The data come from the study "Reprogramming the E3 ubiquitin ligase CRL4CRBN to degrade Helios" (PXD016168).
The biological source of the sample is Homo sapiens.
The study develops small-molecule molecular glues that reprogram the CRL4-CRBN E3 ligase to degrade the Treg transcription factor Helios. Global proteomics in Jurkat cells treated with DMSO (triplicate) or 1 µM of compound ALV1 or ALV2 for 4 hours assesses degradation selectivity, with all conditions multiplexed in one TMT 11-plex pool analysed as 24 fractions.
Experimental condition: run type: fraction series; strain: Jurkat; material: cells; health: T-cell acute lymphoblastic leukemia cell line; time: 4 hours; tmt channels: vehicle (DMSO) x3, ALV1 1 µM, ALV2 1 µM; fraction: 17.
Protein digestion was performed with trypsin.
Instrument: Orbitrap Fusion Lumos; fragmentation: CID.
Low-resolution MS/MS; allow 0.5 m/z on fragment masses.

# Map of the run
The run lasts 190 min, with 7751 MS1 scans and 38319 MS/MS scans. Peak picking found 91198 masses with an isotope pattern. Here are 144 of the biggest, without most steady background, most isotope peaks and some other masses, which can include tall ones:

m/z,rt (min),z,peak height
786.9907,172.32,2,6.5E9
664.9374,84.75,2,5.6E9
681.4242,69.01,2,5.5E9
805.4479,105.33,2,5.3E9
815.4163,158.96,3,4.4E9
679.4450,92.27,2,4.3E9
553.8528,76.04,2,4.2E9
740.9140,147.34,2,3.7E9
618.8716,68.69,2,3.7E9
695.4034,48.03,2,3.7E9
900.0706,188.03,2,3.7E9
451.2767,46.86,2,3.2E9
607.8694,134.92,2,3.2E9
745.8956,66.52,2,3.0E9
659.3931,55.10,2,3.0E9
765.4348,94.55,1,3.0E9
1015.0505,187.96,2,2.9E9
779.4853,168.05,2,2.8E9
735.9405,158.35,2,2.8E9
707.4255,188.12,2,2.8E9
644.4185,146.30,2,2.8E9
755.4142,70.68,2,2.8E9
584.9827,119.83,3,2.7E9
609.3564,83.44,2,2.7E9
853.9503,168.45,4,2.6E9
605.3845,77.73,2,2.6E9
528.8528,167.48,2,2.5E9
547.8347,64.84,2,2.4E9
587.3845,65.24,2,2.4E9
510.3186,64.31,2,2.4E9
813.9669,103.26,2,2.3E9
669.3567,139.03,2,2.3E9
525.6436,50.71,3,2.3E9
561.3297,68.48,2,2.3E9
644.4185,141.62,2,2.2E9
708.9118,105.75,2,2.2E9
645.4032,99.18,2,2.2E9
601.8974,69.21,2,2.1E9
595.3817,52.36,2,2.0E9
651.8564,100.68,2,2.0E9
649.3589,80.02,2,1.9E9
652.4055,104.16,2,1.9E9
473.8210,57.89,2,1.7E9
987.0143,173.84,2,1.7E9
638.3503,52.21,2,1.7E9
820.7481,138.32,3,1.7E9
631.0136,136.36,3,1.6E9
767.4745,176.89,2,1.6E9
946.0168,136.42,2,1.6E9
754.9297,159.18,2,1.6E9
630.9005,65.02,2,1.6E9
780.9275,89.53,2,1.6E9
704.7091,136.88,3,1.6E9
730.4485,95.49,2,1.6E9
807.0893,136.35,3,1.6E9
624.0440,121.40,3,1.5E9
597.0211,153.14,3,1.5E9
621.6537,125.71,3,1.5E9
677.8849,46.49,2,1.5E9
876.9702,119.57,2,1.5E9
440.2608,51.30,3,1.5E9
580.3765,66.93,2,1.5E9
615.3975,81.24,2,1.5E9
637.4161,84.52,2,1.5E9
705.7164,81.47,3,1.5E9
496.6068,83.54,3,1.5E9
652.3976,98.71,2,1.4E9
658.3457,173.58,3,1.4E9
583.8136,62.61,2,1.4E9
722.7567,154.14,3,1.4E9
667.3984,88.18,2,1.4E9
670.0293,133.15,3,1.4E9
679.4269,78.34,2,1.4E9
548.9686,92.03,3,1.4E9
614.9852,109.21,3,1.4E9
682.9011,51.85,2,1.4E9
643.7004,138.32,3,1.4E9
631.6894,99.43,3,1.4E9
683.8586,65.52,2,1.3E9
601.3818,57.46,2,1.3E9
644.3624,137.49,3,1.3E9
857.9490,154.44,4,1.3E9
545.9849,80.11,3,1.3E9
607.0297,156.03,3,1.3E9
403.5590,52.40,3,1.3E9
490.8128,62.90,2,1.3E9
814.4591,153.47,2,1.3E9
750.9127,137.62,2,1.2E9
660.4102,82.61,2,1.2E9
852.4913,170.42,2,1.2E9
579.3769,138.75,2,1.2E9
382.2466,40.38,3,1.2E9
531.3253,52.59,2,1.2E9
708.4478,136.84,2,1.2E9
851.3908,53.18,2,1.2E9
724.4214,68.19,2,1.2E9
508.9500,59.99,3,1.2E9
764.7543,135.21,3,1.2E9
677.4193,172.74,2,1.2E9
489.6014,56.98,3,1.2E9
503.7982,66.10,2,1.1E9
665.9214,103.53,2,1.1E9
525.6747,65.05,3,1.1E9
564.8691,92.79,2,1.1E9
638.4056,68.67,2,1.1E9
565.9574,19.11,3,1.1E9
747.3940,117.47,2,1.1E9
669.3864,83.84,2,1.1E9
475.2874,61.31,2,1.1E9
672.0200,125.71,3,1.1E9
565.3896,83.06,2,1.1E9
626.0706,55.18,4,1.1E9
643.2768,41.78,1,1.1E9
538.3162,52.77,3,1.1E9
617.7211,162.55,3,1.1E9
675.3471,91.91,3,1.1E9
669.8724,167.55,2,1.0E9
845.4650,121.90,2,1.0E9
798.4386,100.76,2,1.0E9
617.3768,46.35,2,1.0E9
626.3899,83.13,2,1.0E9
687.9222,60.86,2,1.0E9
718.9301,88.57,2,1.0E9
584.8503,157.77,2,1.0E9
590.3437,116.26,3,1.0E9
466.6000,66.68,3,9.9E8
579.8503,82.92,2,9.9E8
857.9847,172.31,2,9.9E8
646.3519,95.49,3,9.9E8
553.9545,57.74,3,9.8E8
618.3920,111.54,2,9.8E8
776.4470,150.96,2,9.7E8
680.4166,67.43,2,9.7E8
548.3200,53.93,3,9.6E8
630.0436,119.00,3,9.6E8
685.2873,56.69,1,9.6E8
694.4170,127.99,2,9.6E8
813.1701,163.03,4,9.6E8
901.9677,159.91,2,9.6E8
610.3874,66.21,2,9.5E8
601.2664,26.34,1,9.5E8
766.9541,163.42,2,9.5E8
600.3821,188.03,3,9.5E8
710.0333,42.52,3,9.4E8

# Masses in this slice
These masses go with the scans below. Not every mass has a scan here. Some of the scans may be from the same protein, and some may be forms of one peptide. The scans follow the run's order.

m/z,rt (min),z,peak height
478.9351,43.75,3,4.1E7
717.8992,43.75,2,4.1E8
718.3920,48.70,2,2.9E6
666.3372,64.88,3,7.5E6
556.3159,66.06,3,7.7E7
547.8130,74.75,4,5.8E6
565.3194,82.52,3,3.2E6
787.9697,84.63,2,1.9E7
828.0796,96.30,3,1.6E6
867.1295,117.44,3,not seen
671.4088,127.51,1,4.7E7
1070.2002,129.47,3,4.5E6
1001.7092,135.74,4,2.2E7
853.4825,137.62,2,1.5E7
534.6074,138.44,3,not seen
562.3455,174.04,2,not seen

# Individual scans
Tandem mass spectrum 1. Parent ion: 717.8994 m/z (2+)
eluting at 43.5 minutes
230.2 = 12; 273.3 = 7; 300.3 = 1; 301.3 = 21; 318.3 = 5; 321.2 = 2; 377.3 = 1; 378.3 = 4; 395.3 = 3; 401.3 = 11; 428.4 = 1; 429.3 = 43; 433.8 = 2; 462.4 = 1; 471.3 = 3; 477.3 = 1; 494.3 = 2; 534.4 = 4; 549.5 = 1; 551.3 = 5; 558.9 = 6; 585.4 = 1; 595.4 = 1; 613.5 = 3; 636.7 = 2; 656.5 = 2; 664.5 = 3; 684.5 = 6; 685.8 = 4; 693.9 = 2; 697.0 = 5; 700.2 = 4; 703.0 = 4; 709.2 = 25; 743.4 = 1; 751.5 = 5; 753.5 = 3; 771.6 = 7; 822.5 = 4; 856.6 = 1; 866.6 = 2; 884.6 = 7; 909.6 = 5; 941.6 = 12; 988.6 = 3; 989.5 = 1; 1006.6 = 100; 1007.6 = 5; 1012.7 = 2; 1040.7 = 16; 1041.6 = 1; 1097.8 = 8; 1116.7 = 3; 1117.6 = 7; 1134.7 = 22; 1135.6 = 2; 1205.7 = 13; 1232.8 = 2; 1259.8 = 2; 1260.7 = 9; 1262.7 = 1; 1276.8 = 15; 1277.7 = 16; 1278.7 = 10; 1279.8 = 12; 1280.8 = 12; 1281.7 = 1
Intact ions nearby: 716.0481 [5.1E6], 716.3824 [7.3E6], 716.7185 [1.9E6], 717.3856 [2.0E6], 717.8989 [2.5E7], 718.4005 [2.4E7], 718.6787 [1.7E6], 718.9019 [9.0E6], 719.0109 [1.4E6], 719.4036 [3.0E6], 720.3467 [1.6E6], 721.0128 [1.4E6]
Call: (+229.16)-AQPSASLGVGYR
Confidence: 99%
Marked peaks: 395.3 y_3, 494.3 y_4, 551.3 y_5, 664.5 y_6, 751.5 y_7, 822.5 y_8, 909.6 y_9, 1006.6 y_10, 1134.7 y_11, 301.3 b_1, 429.3 b_2, 613.5 b_4, 684.5 b_5, 771.6 b_6, 884.6 b_7, 941.6 b_8, 1040.7 b_9, 1097.8 b_10, 1260.7 b_11, 378.3 y_3-NH3, 534.4 y_5-NH3, 988.6 y_10-H2O, 1116.7 y_11-H2O, 1117.6 y_11-NH3, 558.9 y_11-H2O 2+, 595.4 b_4-H2O, 753.5 b_6-H2O, 866.6 b_7-H2O, 273.3 a_1, 401.3 a_2, 1012.7 a_9, 1232.8 a_11, 709.2 p-H2O 2+, 1007.6 y_10 iso1, 1041.6 b_9 iso1, 1135.6 y_11 iso1

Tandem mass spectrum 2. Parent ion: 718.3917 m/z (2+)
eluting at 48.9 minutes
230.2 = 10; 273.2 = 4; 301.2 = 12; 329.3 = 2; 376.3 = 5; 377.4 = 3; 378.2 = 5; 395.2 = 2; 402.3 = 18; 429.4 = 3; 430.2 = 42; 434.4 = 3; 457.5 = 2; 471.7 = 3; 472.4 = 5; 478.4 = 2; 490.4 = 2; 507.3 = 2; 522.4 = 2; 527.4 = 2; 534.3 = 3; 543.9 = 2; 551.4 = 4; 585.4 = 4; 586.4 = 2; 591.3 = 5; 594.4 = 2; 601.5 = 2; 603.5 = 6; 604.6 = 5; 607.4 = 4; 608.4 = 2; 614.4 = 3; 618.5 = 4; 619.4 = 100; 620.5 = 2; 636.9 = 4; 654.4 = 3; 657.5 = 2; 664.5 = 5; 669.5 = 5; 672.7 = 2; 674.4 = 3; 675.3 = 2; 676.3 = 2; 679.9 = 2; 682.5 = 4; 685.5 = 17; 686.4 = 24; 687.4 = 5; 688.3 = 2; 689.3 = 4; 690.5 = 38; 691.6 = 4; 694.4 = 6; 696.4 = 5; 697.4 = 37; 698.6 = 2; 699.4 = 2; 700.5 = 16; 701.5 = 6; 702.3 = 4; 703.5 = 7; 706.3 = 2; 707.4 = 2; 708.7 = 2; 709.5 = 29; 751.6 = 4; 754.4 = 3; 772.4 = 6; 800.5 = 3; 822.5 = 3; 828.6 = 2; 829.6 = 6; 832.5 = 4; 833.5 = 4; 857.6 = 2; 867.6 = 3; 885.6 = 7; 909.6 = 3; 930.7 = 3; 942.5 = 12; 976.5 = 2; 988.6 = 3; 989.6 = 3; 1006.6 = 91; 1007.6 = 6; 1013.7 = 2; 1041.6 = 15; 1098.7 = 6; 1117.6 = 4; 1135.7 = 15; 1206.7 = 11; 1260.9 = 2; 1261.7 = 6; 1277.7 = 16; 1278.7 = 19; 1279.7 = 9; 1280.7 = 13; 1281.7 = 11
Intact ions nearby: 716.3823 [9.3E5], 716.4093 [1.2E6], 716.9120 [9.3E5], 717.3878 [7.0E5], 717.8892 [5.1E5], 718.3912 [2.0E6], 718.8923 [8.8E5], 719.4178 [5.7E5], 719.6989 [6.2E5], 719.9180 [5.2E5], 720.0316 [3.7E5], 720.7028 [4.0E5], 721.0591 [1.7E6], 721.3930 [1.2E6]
Compared with scan 1, this peptide measures about 0.98 Da heavier. The peaks in common include that scan's b_1, y_3, y_5, y_6, y_7, y_8, y_9 and y_10.
Call: (+229.16)-AQ(+0.98)PSASLGVGYR
Confidence: 99%
Marked peaks: 395.2 y_3, 551.4 y_5, 664.5 y_6, 751.6 y_7, 376.3 y_7 2+, 822.5 y_8, 909.6 y_9, 1006.6 y_10, 1135.7 y_11, 301.2 b_1, 430.2 b_2, 527.4 b_3, 614.4 b_4, 685.5 b_5, 772.4 b_6, 885.6 b_7, 942.5 b_8, 1041.6 b_9, 1098.7 b_10, 1261.7 b_11, 378.2 y_3-NH3, 534.3 y_5-NH3, 988.6 y_10-H2O, 1117.6 y_11-H2O, 754.4 b_6-H2O, 867.6 b_7-H2O, 273.2 a_1, 402.3 a_2, 657.5 a_5, 857.6 a_7, 1013.7 a_9, 709.5 p-H2O 2+, 1007.6 y_10 iso1

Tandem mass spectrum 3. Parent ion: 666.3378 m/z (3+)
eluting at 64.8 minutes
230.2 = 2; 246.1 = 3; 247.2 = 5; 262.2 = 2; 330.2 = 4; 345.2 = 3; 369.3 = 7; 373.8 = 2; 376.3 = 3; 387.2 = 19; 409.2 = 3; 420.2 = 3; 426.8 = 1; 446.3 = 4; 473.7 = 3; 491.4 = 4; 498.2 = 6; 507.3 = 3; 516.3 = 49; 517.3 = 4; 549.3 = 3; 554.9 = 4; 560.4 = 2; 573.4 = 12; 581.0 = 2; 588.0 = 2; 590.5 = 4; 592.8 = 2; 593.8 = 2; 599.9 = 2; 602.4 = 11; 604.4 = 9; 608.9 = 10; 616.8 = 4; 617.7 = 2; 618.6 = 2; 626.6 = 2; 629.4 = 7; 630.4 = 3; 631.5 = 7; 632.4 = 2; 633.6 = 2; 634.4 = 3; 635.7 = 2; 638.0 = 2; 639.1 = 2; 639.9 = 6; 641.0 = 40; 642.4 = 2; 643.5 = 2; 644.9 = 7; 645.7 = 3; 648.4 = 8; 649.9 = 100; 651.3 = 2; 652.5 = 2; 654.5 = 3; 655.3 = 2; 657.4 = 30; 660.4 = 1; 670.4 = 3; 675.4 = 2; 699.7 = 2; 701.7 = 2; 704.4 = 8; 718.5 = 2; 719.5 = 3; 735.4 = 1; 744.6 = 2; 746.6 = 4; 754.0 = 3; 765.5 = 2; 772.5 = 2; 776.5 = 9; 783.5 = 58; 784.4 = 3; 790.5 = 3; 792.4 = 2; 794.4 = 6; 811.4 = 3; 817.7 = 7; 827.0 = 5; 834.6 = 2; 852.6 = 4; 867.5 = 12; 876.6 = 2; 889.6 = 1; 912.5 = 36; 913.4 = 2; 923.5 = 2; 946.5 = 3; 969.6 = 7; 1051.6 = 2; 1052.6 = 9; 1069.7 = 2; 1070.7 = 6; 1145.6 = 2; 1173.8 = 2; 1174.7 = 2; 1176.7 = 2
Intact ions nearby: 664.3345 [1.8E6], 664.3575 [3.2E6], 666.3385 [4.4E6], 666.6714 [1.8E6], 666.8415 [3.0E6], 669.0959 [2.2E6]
Call: (+229.16)-SPNFAAEQEYNATVAR
Confidence: 99%
Marked peaks: 246.1 y_2, 446.3 y_4, 631.5 y_6, 794.4 y_7, 923.5 y_8, 746.6 b_5, 946.5 b_7, 602.4 b_9 2+, 783.5 y_14-H2O 2+, 657.4 b_4-H2O, 867.5 b_14-H2O 2+, 776.5 b_12 2+ or y_7-H2O, 632.4 y_6 iso1

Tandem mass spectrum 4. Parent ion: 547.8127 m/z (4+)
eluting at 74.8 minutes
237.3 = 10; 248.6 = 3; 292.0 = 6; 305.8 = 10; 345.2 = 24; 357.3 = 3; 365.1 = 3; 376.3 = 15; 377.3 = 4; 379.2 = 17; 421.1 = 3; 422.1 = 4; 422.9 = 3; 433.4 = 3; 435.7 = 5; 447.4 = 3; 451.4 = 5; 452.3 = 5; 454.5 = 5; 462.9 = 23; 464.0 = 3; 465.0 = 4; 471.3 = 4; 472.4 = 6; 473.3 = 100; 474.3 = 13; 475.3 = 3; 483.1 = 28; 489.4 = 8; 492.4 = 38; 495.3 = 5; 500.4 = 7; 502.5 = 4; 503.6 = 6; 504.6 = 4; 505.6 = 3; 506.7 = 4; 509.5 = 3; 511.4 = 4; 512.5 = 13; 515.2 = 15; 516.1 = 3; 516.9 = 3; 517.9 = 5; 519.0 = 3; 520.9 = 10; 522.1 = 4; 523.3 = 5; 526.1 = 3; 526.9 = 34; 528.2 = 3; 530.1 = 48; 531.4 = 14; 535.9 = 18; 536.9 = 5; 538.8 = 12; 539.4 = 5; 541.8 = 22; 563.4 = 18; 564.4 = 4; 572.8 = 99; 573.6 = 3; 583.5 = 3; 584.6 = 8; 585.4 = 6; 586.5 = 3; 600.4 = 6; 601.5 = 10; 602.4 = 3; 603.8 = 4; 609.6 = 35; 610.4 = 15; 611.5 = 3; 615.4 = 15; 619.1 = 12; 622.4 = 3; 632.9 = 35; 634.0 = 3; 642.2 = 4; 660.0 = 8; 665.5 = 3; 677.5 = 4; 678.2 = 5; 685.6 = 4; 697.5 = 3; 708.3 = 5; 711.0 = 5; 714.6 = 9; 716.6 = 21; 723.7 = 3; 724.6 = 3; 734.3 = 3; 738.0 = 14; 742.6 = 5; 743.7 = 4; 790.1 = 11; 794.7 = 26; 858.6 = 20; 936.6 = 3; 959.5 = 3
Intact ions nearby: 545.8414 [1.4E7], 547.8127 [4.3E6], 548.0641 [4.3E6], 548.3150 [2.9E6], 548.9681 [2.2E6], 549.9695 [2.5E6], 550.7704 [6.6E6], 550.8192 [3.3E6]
Call: (+229.16)-DQHFLEQHPLLQPK(+229.16)
Confidence: 99%
Marked peaks: 376.3 y_1, 601.5 y_3, 714.6 y_4, 462.9 y_6 2+, 531.4 y_7 2+, 716.6 y_10 2+, 790.1 y_11 2+, 615.4 y_13 3+, 345.2 b_1, 305.8 b_3 2+, 379.2 b_4 2+, 632.9 b_8 2+, 738.0 b_10 2+, 492.4 b_10 3+, 794.7 b_11 2+, 530.1 b_11 3+, 237.3 y_2 2+ or b_2 2+, 473.3 y_2 or b_2, 572.8 y_12 3+ or b_12 3+, 858.6 y_12 2+ or b_12 2+, 377.3 y_1 iso1, 602.4 y_3 iso1

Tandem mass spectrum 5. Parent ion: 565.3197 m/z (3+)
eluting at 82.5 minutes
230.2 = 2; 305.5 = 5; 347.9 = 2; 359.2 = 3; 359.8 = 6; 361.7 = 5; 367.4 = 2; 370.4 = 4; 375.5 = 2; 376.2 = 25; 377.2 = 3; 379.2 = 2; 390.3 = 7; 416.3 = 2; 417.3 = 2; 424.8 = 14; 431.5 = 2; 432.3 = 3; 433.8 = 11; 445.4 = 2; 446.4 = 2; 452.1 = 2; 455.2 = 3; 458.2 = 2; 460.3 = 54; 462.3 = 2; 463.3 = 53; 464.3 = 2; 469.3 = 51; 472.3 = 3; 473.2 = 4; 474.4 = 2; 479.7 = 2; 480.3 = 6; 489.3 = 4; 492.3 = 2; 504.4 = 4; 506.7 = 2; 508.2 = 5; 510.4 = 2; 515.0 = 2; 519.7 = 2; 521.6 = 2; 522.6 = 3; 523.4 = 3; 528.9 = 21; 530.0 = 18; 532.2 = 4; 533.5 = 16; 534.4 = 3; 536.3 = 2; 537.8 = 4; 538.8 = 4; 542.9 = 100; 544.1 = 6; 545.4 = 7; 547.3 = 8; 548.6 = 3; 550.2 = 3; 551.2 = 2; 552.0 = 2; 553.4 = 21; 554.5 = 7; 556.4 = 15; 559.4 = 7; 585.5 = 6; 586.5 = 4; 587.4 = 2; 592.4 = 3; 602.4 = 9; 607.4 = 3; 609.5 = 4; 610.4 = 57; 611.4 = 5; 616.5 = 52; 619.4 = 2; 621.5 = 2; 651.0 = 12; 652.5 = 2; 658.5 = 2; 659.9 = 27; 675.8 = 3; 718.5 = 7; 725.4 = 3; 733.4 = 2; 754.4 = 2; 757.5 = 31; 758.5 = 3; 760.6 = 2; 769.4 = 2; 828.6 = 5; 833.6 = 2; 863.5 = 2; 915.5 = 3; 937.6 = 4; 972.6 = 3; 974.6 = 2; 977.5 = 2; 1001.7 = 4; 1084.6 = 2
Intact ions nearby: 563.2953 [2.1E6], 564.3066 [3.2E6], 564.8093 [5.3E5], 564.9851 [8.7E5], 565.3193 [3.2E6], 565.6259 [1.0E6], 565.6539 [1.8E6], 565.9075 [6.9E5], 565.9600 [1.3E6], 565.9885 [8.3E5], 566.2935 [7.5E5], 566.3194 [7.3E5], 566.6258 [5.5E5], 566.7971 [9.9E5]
Call: (+229.16)-AHGNLGSAFFSK(+229.16)
Confidence: 99%
Marked peaks: 376.2 y_1, 463.3 y_2, 610.4 y_3, 757.5 y_4, 828.6 y_5, 915.5 y_6, 972.6 y_7, 609.5 b_4, 433.8 b_7 2+, 937.6 b_8, 469.3 b_8 2+, 1084.6 b_9, 542.9 b_9 2+, 616.5 b_10 2+, 659.9 b_11 2+, 445.4 y_2-H2O, 424.8 b_7-H2O 2+, 460.3 b_8-H2O 2+, 651.0 b_11-H2O 2+, 377.2 y_1 iso1, 464.3 y_2 iso1, 611.4 y_3 iso1, 758.5 y_4 iso1

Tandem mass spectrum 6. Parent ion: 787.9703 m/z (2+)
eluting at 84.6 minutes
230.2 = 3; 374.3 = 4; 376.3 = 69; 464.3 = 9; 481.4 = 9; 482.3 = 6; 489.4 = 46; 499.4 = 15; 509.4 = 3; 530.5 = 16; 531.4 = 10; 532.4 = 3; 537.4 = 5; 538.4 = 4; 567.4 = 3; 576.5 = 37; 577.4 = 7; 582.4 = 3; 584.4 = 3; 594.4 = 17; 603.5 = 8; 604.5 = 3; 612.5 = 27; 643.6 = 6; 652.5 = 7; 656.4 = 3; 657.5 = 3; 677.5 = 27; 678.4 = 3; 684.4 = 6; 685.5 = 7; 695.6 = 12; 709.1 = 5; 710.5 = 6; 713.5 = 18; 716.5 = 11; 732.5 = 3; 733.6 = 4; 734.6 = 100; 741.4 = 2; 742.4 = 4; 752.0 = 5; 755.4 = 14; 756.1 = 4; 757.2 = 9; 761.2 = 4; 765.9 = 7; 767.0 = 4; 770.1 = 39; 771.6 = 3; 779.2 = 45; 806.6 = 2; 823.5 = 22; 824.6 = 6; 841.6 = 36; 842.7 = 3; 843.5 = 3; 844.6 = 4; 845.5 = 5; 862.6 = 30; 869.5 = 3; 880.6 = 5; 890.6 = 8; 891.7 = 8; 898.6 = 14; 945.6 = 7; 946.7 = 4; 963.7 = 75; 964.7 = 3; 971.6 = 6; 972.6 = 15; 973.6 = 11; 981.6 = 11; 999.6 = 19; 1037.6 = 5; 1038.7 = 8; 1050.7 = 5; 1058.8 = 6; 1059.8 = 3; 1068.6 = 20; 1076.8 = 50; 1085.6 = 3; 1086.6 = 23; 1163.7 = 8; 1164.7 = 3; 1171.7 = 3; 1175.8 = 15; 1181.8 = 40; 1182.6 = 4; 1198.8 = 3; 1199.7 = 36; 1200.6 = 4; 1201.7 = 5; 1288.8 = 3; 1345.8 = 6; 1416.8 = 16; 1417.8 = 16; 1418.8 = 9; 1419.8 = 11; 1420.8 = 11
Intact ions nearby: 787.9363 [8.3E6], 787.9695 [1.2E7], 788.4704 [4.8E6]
Call: GTIQVITQGTSLK(+229.16)
Confidence: 99%
Marked peaks: 376.3 y_1, 489.4 y_2, 576.5 y_3, 677.5 y_4, 734.6 y_5, 862.6 y_6, 963.7 y_7, 1076.8 y_8, 1175.8 y_9, 652.5 y_10 2+, 1416.8 y_11, 709.1 y_11 2+, 499.4 b_5, 612.5 b_6, 713.5 b_7, 841.6 b_8, 898.6 b_9, 999.6 b_10, 1086.6 b_11, 1199.7 b_12, 716.5 y_5-H2O, 844.6 y_6-H2O, 845.5 y_6-NH3, 945.6 y_7-H2O, 481.4 b_5-H2O, 594.4 b_6-H2O, 695.6 b_7-H2O, 823.5 b_8-H2O, 880.6 b_9-H2O, 981.6 b_10-H2O, 1068.6 b_11-H2O, 1181.8 b_12-H2O, 584.4 a_6, 685.5 a_7, 1171.7 a_12, 779.2 p-H2O 2+, 577.4 y_3 iso1, 678.4 y_4 iso1, 842.7 b_8 iso1, 964.7 y_7 iso1, 1200.6 b_12 iso1, 1417.8 y_11 iso1

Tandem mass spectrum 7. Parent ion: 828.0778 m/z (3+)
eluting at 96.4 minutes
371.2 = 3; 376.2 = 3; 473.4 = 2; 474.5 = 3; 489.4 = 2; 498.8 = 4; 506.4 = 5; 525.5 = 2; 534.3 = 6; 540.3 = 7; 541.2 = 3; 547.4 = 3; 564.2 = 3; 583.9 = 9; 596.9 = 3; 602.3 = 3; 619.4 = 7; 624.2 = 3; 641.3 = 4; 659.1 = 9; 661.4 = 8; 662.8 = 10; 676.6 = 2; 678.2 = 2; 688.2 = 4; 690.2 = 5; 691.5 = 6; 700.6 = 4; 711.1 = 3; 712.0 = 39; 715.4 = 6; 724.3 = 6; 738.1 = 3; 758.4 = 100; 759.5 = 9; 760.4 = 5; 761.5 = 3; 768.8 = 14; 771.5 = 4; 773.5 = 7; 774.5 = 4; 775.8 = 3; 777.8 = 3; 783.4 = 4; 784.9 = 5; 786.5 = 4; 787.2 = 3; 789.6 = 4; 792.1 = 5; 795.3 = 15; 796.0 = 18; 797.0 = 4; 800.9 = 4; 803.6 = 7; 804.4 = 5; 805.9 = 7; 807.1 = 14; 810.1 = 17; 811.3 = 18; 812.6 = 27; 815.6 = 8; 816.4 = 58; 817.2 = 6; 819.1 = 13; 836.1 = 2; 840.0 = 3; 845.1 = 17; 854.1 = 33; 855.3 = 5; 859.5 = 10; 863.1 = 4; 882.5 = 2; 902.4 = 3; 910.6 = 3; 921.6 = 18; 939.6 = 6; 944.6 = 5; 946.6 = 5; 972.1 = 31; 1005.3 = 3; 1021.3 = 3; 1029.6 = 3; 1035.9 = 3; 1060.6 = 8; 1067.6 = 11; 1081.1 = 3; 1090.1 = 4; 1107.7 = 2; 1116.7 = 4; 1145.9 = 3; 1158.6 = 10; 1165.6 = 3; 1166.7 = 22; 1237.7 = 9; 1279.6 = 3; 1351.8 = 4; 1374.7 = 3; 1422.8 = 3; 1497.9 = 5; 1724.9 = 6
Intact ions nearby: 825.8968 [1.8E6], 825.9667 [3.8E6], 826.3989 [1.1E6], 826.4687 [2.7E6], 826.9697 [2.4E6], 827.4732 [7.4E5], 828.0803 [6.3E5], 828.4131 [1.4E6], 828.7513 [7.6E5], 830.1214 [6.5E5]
Call: (+229.16)-YLSMSQGAVANANSTPPPYER
Confidence: 99%
Marked peaks: 661.4 y_5, 758.4 y_6, 859.5 y_7, 946.6 y_8, 1060.6 y_9, 659.1 y_12 2+, 506.4 b_2, 939.6 b_6, 1067.6 b_8, 1166.7 b_9, 583.9 b_9 2+, 1237.7 b_10, 619.4 b_10 2+, 1351.8 b_11, 1422.8 b_12, 712.0 b_12 2+, 768.8 b_13 2+, 812.6 b_14 2+, 1724.9 b_15, 863.1 b_15 2+, 1090.1 b_19 2+, 921.6 b_6-H2O, 854.1 b_15-H2O 2+, 759.5 y_6 iso1

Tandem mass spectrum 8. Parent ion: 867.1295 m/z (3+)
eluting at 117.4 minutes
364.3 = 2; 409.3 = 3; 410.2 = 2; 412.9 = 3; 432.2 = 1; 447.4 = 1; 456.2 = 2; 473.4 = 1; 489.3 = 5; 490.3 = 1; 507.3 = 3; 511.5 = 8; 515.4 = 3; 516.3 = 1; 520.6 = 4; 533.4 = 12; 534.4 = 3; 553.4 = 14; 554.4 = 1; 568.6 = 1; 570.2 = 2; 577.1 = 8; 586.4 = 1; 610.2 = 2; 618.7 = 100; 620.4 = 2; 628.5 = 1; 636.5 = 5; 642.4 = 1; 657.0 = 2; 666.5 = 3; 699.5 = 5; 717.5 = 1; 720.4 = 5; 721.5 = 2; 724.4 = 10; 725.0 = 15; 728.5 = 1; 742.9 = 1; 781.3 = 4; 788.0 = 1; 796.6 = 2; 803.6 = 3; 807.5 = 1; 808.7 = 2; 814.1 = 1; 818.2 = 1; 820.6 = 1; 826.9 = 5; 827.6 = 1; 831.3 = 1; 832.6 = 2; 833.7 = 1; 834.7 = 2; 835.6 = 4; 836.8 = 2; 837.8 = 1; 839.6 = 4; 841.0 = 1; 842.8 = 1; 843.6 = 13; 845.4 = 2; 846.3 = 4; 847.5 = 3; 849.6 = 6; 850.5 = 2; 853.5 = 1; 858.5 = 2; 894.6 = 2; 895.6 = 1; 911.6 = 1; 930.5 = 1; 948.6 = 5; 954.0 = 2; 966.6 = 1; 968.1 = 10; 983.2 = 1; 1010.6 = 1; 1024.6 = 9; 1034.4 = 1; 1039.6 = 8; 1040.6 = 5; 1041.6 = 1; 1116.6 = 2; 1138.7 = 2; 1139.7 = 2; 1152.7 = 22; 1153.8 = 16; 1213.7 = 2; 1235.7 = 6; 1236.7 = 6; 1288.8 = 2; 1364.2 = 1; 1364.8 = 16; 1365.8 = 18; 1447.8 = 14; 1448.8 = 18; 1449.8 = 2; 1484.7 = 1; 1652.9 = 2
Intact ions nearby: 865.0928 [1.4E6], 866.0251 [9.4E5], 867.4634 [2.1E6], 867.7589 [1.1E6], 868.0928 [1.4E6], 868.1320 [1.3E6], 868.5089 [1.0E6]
Call: (+229.16)-TTTPPPSQIPDPPFSSPITPHR
Confidence: 99%
Marked peaks: 409.3 y_3, 720.4 y_6, 1138.7 y_10, 1235.7 y_11, 618.7 y_11 2+, 1447.8 y_13, 724.4 y_13 2+, 533.4 b_3, 1039.6 b_8, 1152.7 b_9, 1364.8 b_11, 1024.6 y_9-NH3, 515.4 b_3-H2O, 699.5 a_5, 516.3 b_3-H2O iso1, 534.4 b_3 iso1, 721.5 y_6 iso1, 1040.6 b_8 iso1, 1139.7 y_10 iso1, 1153.8 b_9 iso1

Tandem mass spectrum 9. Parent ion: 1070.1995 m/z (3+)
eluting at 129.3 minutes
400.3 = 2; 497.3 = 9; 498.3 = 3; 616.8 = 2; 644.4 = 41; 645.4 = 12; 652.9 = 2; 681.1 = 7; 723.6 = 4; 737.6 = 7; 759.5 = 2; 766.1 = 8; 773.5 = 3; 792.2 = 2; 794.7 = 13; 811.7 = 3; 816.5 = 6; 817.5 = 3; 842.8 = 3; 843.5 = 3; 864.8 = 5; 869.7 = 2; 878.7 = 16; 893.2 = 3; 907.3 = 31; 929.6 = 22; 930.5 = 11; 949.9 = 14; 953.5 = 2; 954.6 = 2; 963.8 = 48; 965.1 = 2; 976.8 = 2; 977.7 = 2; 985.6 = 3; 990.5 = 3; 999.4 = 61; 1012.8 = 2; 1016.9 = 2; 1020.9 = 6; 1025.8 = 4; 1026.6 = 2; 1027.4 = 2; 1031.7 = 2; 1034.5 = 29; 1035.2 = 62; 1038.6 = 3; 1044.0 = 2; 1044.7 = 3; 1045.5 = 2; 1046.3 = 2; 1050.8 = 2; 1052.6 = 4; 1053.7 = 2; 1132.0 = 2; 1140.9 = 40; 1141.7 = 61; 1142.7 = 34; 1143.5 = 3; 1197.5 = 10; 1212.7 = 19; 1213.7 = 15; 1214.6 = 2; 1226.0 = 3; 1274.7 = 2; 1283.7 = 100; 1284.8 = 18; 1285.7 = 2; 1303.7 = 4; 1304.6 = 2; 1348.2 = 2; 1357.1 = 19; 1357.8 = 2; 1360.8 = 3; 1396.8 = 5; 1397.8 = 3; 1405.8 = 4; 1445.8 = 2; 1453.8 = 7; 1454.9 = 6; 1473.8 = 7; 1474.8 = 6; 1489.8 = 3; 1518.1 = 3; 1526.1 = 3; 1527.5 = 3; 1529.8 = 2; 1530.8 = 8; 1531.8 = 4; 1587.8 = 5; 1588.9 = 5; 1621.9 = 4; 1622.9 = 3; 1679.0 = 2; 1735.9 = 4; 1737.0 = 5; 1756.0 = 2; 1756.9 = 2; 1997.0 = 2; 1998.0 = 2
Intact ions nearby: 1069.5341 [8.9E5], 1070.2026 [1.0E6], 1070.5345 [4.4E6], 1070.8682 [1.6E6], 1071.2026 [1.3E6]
Call: (+229.16)-REEESGGGGGSAGLGGPAGLAAPDLGDFPPAGR
Confidence: 99%
Marked peaks: 400.3 y_4, 497.3 y_5, 816.5 y_8, 929.6 y_9, 1044.7 y_10, 1141.7 y_11, 1212.7 y_12, 1283.7 y_13, 1396.8 y_14, 1621.9 y_17, 811.7 y_17 2+, 1679.0 y_18, 1735.9 y_19, 773.5 b_4, 1303.7 b_12, 1360.8 b_13, 1473.8 b_14, 1530.8 b_15, 766.1 b_15 2+, 1587.8 b_16, 794.7 b_16 2+, 1756.0 b_18, 878.7 b_18 2+, 907.3 b_19 2+, 963.8 b_20 2+, 1997.0 b_21, 999.4 b_21 2+, 1034.5 b_22 2+, 1140.9 b_24 2+, 1197.5 b_25 2+, 1357.1 b_28 2+, 954.6 b_20-H2O 2+, 644.4 y_6 or b_3, 817.5 y_8 iso1, 930.5 y_9 iso1, 1142.7 y_11 iso1, 1213.7 y_12 iso1, 1284.8 y_13 iso1, 1304.6 b_12 iso1, 1397.8 y_14 iso1, 1474.8 b_14 iso1, 1531.8 b_15 iso1, 1588.9 b_16 iso1, 1622.9 y_17 iso1, 1737.0 y_19 iso1, 1756.9 b_18 iso1, 1998.0 b_21 iso1

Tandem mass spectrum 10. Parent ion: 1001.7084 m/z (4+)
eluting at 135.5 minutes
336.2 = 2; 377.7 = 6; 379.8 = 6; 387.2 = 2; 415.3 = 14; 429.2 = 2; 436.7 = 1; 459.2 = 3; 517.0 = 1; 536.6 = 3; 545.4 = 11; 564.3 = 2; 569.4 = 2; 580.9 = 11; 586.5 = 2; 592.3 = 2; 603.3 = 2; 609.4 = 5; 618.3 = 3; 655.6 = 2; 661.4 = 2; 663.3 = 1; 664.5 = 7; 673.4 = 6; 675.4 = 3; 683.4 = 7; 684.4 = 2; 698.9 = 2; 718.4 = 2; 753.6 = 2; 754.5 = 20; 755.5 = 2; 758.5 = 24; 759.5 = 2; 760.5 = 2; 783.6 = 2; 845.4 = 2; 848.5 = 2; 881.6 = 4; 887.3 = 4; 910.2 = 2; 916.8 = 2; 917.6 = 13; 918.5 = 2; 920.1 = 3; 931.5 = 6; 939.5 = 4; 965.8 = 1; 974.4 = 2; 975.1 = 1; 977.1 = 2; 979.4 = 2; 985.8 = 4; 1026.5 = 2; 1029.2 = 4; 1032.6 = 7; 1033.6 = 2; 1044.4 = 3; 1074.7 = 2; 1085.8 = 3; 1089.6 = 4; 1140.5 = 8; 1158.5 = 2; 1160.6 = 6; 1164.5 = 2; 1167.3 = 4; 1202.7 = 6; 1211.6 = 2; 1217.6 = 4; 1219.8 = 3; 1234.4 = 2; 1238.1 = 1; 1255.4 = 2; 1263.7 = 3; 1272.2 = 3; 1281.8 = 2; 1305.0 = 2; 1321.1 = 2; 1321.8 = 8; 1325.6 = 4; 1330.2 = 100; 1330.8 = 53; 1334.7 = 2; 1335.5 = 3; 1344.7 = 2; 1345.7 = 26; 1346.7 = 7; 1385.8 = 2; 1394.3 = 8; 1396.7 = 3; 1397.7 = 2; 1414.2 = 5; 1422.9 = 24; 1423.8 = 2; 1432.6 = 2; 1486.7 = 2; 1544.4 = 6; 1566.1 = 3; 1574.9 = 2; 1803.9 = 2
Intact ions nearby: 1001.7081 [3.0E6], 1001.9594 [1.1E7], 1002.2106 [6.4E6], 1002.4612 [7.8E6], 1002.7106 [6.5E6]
Call: (+229.16)-GQPGNAYDGAGQPSAAYLSMSQGAVANANST(+79.97)PPPYER
Confidence: 80%
Next best: (+229.16)-GQPGNAYDGAGQPSAAYLSMSQGAVANANS(+79.97)TPPPYER 20%
The doubt is over which residue is modified.
Marked peaks (best match): 758.5 y_6, 379.8 y_6 2+, 939.5 y_7, 1026.5 y_8, 1140.5 y_9, 1211.6 y_10, 1325.6 y_11, 1396.7 y_12, 920.1 y_17 2+, 1029.2 y_19 2+, 1167.3 y_21 2+, 1202.7 y_22 2+, 1330.2 y_25 2+, 1394.3 y_26 2+, 1422.9 y_27 2+, 1486.7 y_29 2+, 1544.4 y_30 2+, 415.3 b_2, 569.4 b_4, 683.4 b_5, 754.5 b_6, 917.6 b_7, 1032.6 b_8, 1089.6 b_9, 545.4 b_9 2+, 1160.6 b_10, 580.9 b_10 2+, 1217.6 b_11, 1345.7 b_12, 1074.7 b_20-H2O 2+, 1574.9 b_31-H3PO4 2+, 387.2 a_2, 684.4 b_5 iso1, 755.5 b_6 iso1, 759.5 y_6 iso1, 918.5 b_7 iso1, 1033.6 b_8 iso1, 1346.7 b_12 iso1

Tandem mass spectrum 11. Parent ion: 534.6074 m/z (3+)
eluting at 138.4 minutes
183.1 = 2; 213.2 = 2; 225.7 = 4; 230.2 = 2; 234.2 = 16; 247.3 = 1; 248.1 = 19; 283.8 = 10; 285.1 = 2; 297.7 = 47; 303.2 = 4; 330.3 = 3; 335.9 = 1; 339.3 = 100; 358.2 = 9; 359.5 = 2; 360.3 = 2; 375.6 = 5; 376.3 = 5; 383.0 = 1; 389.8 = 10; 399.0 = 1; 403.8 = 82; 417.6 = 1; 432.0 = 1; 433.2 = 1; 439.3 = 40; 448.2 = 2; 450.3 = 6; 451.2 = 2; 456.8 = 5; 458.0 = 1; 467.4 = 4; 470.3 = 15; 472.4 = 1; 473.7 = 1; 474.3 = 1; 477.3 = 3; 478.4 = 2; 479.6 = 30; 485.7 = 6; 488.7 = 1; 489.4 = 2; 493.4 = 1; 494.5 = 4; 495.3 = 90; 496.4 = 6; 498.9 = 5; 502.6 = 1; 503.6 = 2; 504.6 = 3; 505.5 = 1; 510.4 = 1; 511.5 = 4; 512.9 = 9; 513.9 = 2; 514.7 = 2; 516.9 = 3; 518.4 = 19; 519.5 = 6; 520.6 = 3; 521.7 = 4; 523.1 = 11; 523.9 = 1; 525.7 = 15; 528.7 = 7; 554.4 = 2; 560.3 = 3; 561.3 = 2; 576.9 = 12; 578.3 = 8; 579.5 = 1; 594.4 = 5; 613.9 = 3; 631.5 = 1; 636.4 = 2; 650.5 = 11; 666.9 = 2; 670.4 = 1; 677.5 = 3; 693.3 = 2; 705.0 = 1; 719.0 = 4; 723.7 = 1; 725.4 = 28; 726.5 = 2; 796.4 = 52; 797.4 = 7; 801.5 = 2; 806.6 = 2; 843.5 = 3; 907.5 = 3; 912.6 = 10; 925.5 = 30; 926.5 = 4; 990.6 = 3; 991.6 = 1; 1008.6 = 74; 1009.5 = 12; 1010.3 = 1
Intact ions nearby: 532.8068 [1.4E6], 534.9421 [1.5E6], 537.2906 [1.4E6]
Call: (+229.16)-QHVT(-18.01)EAFQFHF
Confidence: 90%
Marked peaks: 303.2 y_2, 450.3 y_3, 225.7 y_3 2+, 578.3 y_4, 725.4 y_5, 796.4 y_6, 925.5 y_7, 1008.6 y_8, 554.4 y_9 2+, 358.2 b_1, 495.3 b_2, 248.1 b_2 2+, 594.4 b_3, 297.7 b_3 2+, 677.5 b_4, 339.3 b_4 2+, 403.8 b_5 2+, 439.3 b_6 2+, 512.9 b_7 2+, 576.9 b_8 2+, 650.5 b_9 2+, 719.0 b_10 2+, 479.6 b_10 3+, 560.3 y_4-H2O, 907.5 y_7-H2O, 477.3 b_2-H2O, 330.3 a_1, 467.4 a_2, 451.2 y_3 iso1, 496.4 b_2 iso1, 579.5 y_4 iso1, 726.5 y_5 iso1, 797.4 y_6 iso1, 926.5 y_7 iso1, 1009.5 y_8 iso1

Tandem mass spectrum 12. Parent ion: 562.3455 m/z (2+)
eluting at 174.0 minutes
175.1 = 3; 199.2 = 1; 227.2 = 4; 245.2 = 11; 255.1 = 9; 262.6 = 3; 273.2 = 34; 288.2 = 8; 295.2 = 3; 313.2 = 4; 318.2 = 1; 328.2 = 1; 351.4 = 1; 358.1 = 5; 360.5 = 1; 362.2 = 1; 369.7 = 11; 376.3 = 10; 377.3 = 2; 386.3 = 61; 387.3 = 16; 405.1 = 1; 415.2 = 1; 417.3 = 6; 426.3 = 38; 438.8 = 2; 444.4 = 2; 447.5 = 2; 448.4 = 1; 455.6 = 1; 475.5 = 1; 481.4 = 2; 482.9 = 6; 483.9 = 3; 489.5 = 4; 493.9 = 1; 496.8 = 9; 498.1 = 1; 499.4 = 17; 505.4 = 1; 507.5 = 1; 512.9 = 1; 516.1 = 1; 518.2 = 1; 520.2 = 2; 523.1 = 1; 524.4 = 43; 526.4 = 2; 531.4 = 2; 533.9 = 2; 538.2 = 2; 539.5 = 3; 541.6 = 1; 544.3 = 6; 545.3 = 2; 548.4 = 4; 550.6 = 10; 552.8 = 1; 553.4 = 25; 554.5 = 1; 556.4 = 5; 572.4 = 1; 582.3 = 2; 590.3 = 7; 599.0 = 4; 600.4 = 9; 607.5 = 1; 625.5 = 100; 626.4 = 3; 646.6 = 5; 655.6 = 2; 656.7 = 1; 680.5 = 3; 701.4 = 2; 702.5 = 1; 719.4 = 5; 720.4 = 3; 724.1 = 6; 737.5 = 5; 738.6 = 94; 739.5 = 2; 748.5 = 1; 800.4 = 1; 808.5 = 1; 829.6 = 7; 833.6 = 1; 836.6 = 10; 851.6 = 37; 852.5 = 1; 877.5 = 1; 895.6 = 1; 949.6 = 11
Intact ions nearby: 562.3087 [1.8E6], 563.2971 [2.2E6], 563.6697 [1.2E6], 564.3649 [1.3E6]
Call: unidentified

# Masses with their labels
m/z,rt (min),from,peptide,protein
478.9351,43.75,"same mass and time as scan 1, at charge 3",(+229.16)-AQPSASLGVGYR,RBM14
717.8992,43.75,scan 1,(+229.16)-AQPSASLGVGYR,RBM14
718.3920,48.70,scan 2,(+229.16)-AQ(+0.98)PSASLGVGYR,RBM14
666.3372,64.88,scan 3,(+229.16)-SPNFAAEQEYNATVAR,KDM4C
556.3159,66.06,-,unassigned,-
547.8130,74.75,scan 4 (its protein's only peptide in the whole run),(+229.16)-DQHFLEQHPLLQPK(+229.16),CCNE1 (rests on one peptide)
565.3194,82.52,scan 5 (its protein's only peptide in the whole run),(+229.16)-AHGNLGSAFFSK(+229.16),TTC28 (rests on one peptide)
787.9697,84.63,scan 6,GTIQVITQGTSLK(+229.16),PHGDH
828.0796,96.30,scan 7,(+229.16)-YLSMSQGAVANANSTPPPYER,RBM14
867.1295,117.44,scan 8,(+229.16)-TTTPPPSQIPDPPFSSPITPHR,NBEAL1
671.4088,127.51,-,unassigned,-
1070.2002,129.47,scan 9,(+229.16)-REEESGGGGGSAGLGGPAGLAAPDLGDFPPAGR,ZCCHC3
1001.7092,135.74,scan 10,(+229.16)-GQPGNAYDGAGQPSAAYLSMSQGAVANANST(+79.97)PPPYER (site uncertain),RBM14
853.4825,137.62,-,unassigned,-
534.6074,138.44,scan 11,(+229.16)-QHVT(-18.01)EAFQFHF,PHGDH
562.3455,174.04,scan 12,unassigned,-

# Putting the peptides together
- Scans 1, 2, 7 and 10: 3 peptides of RNA-binding protein 14 (RBM14, Q96PK6). These scans cover residues 251-262 and 542-578 of its 669 residues.
- Scans 6 and 11: 2 peptides of D-3-phosphoglycerate dehydrogenase (PHGDH, O43175). These scans cover residues 352-364 and 523-533 of its 533 residues.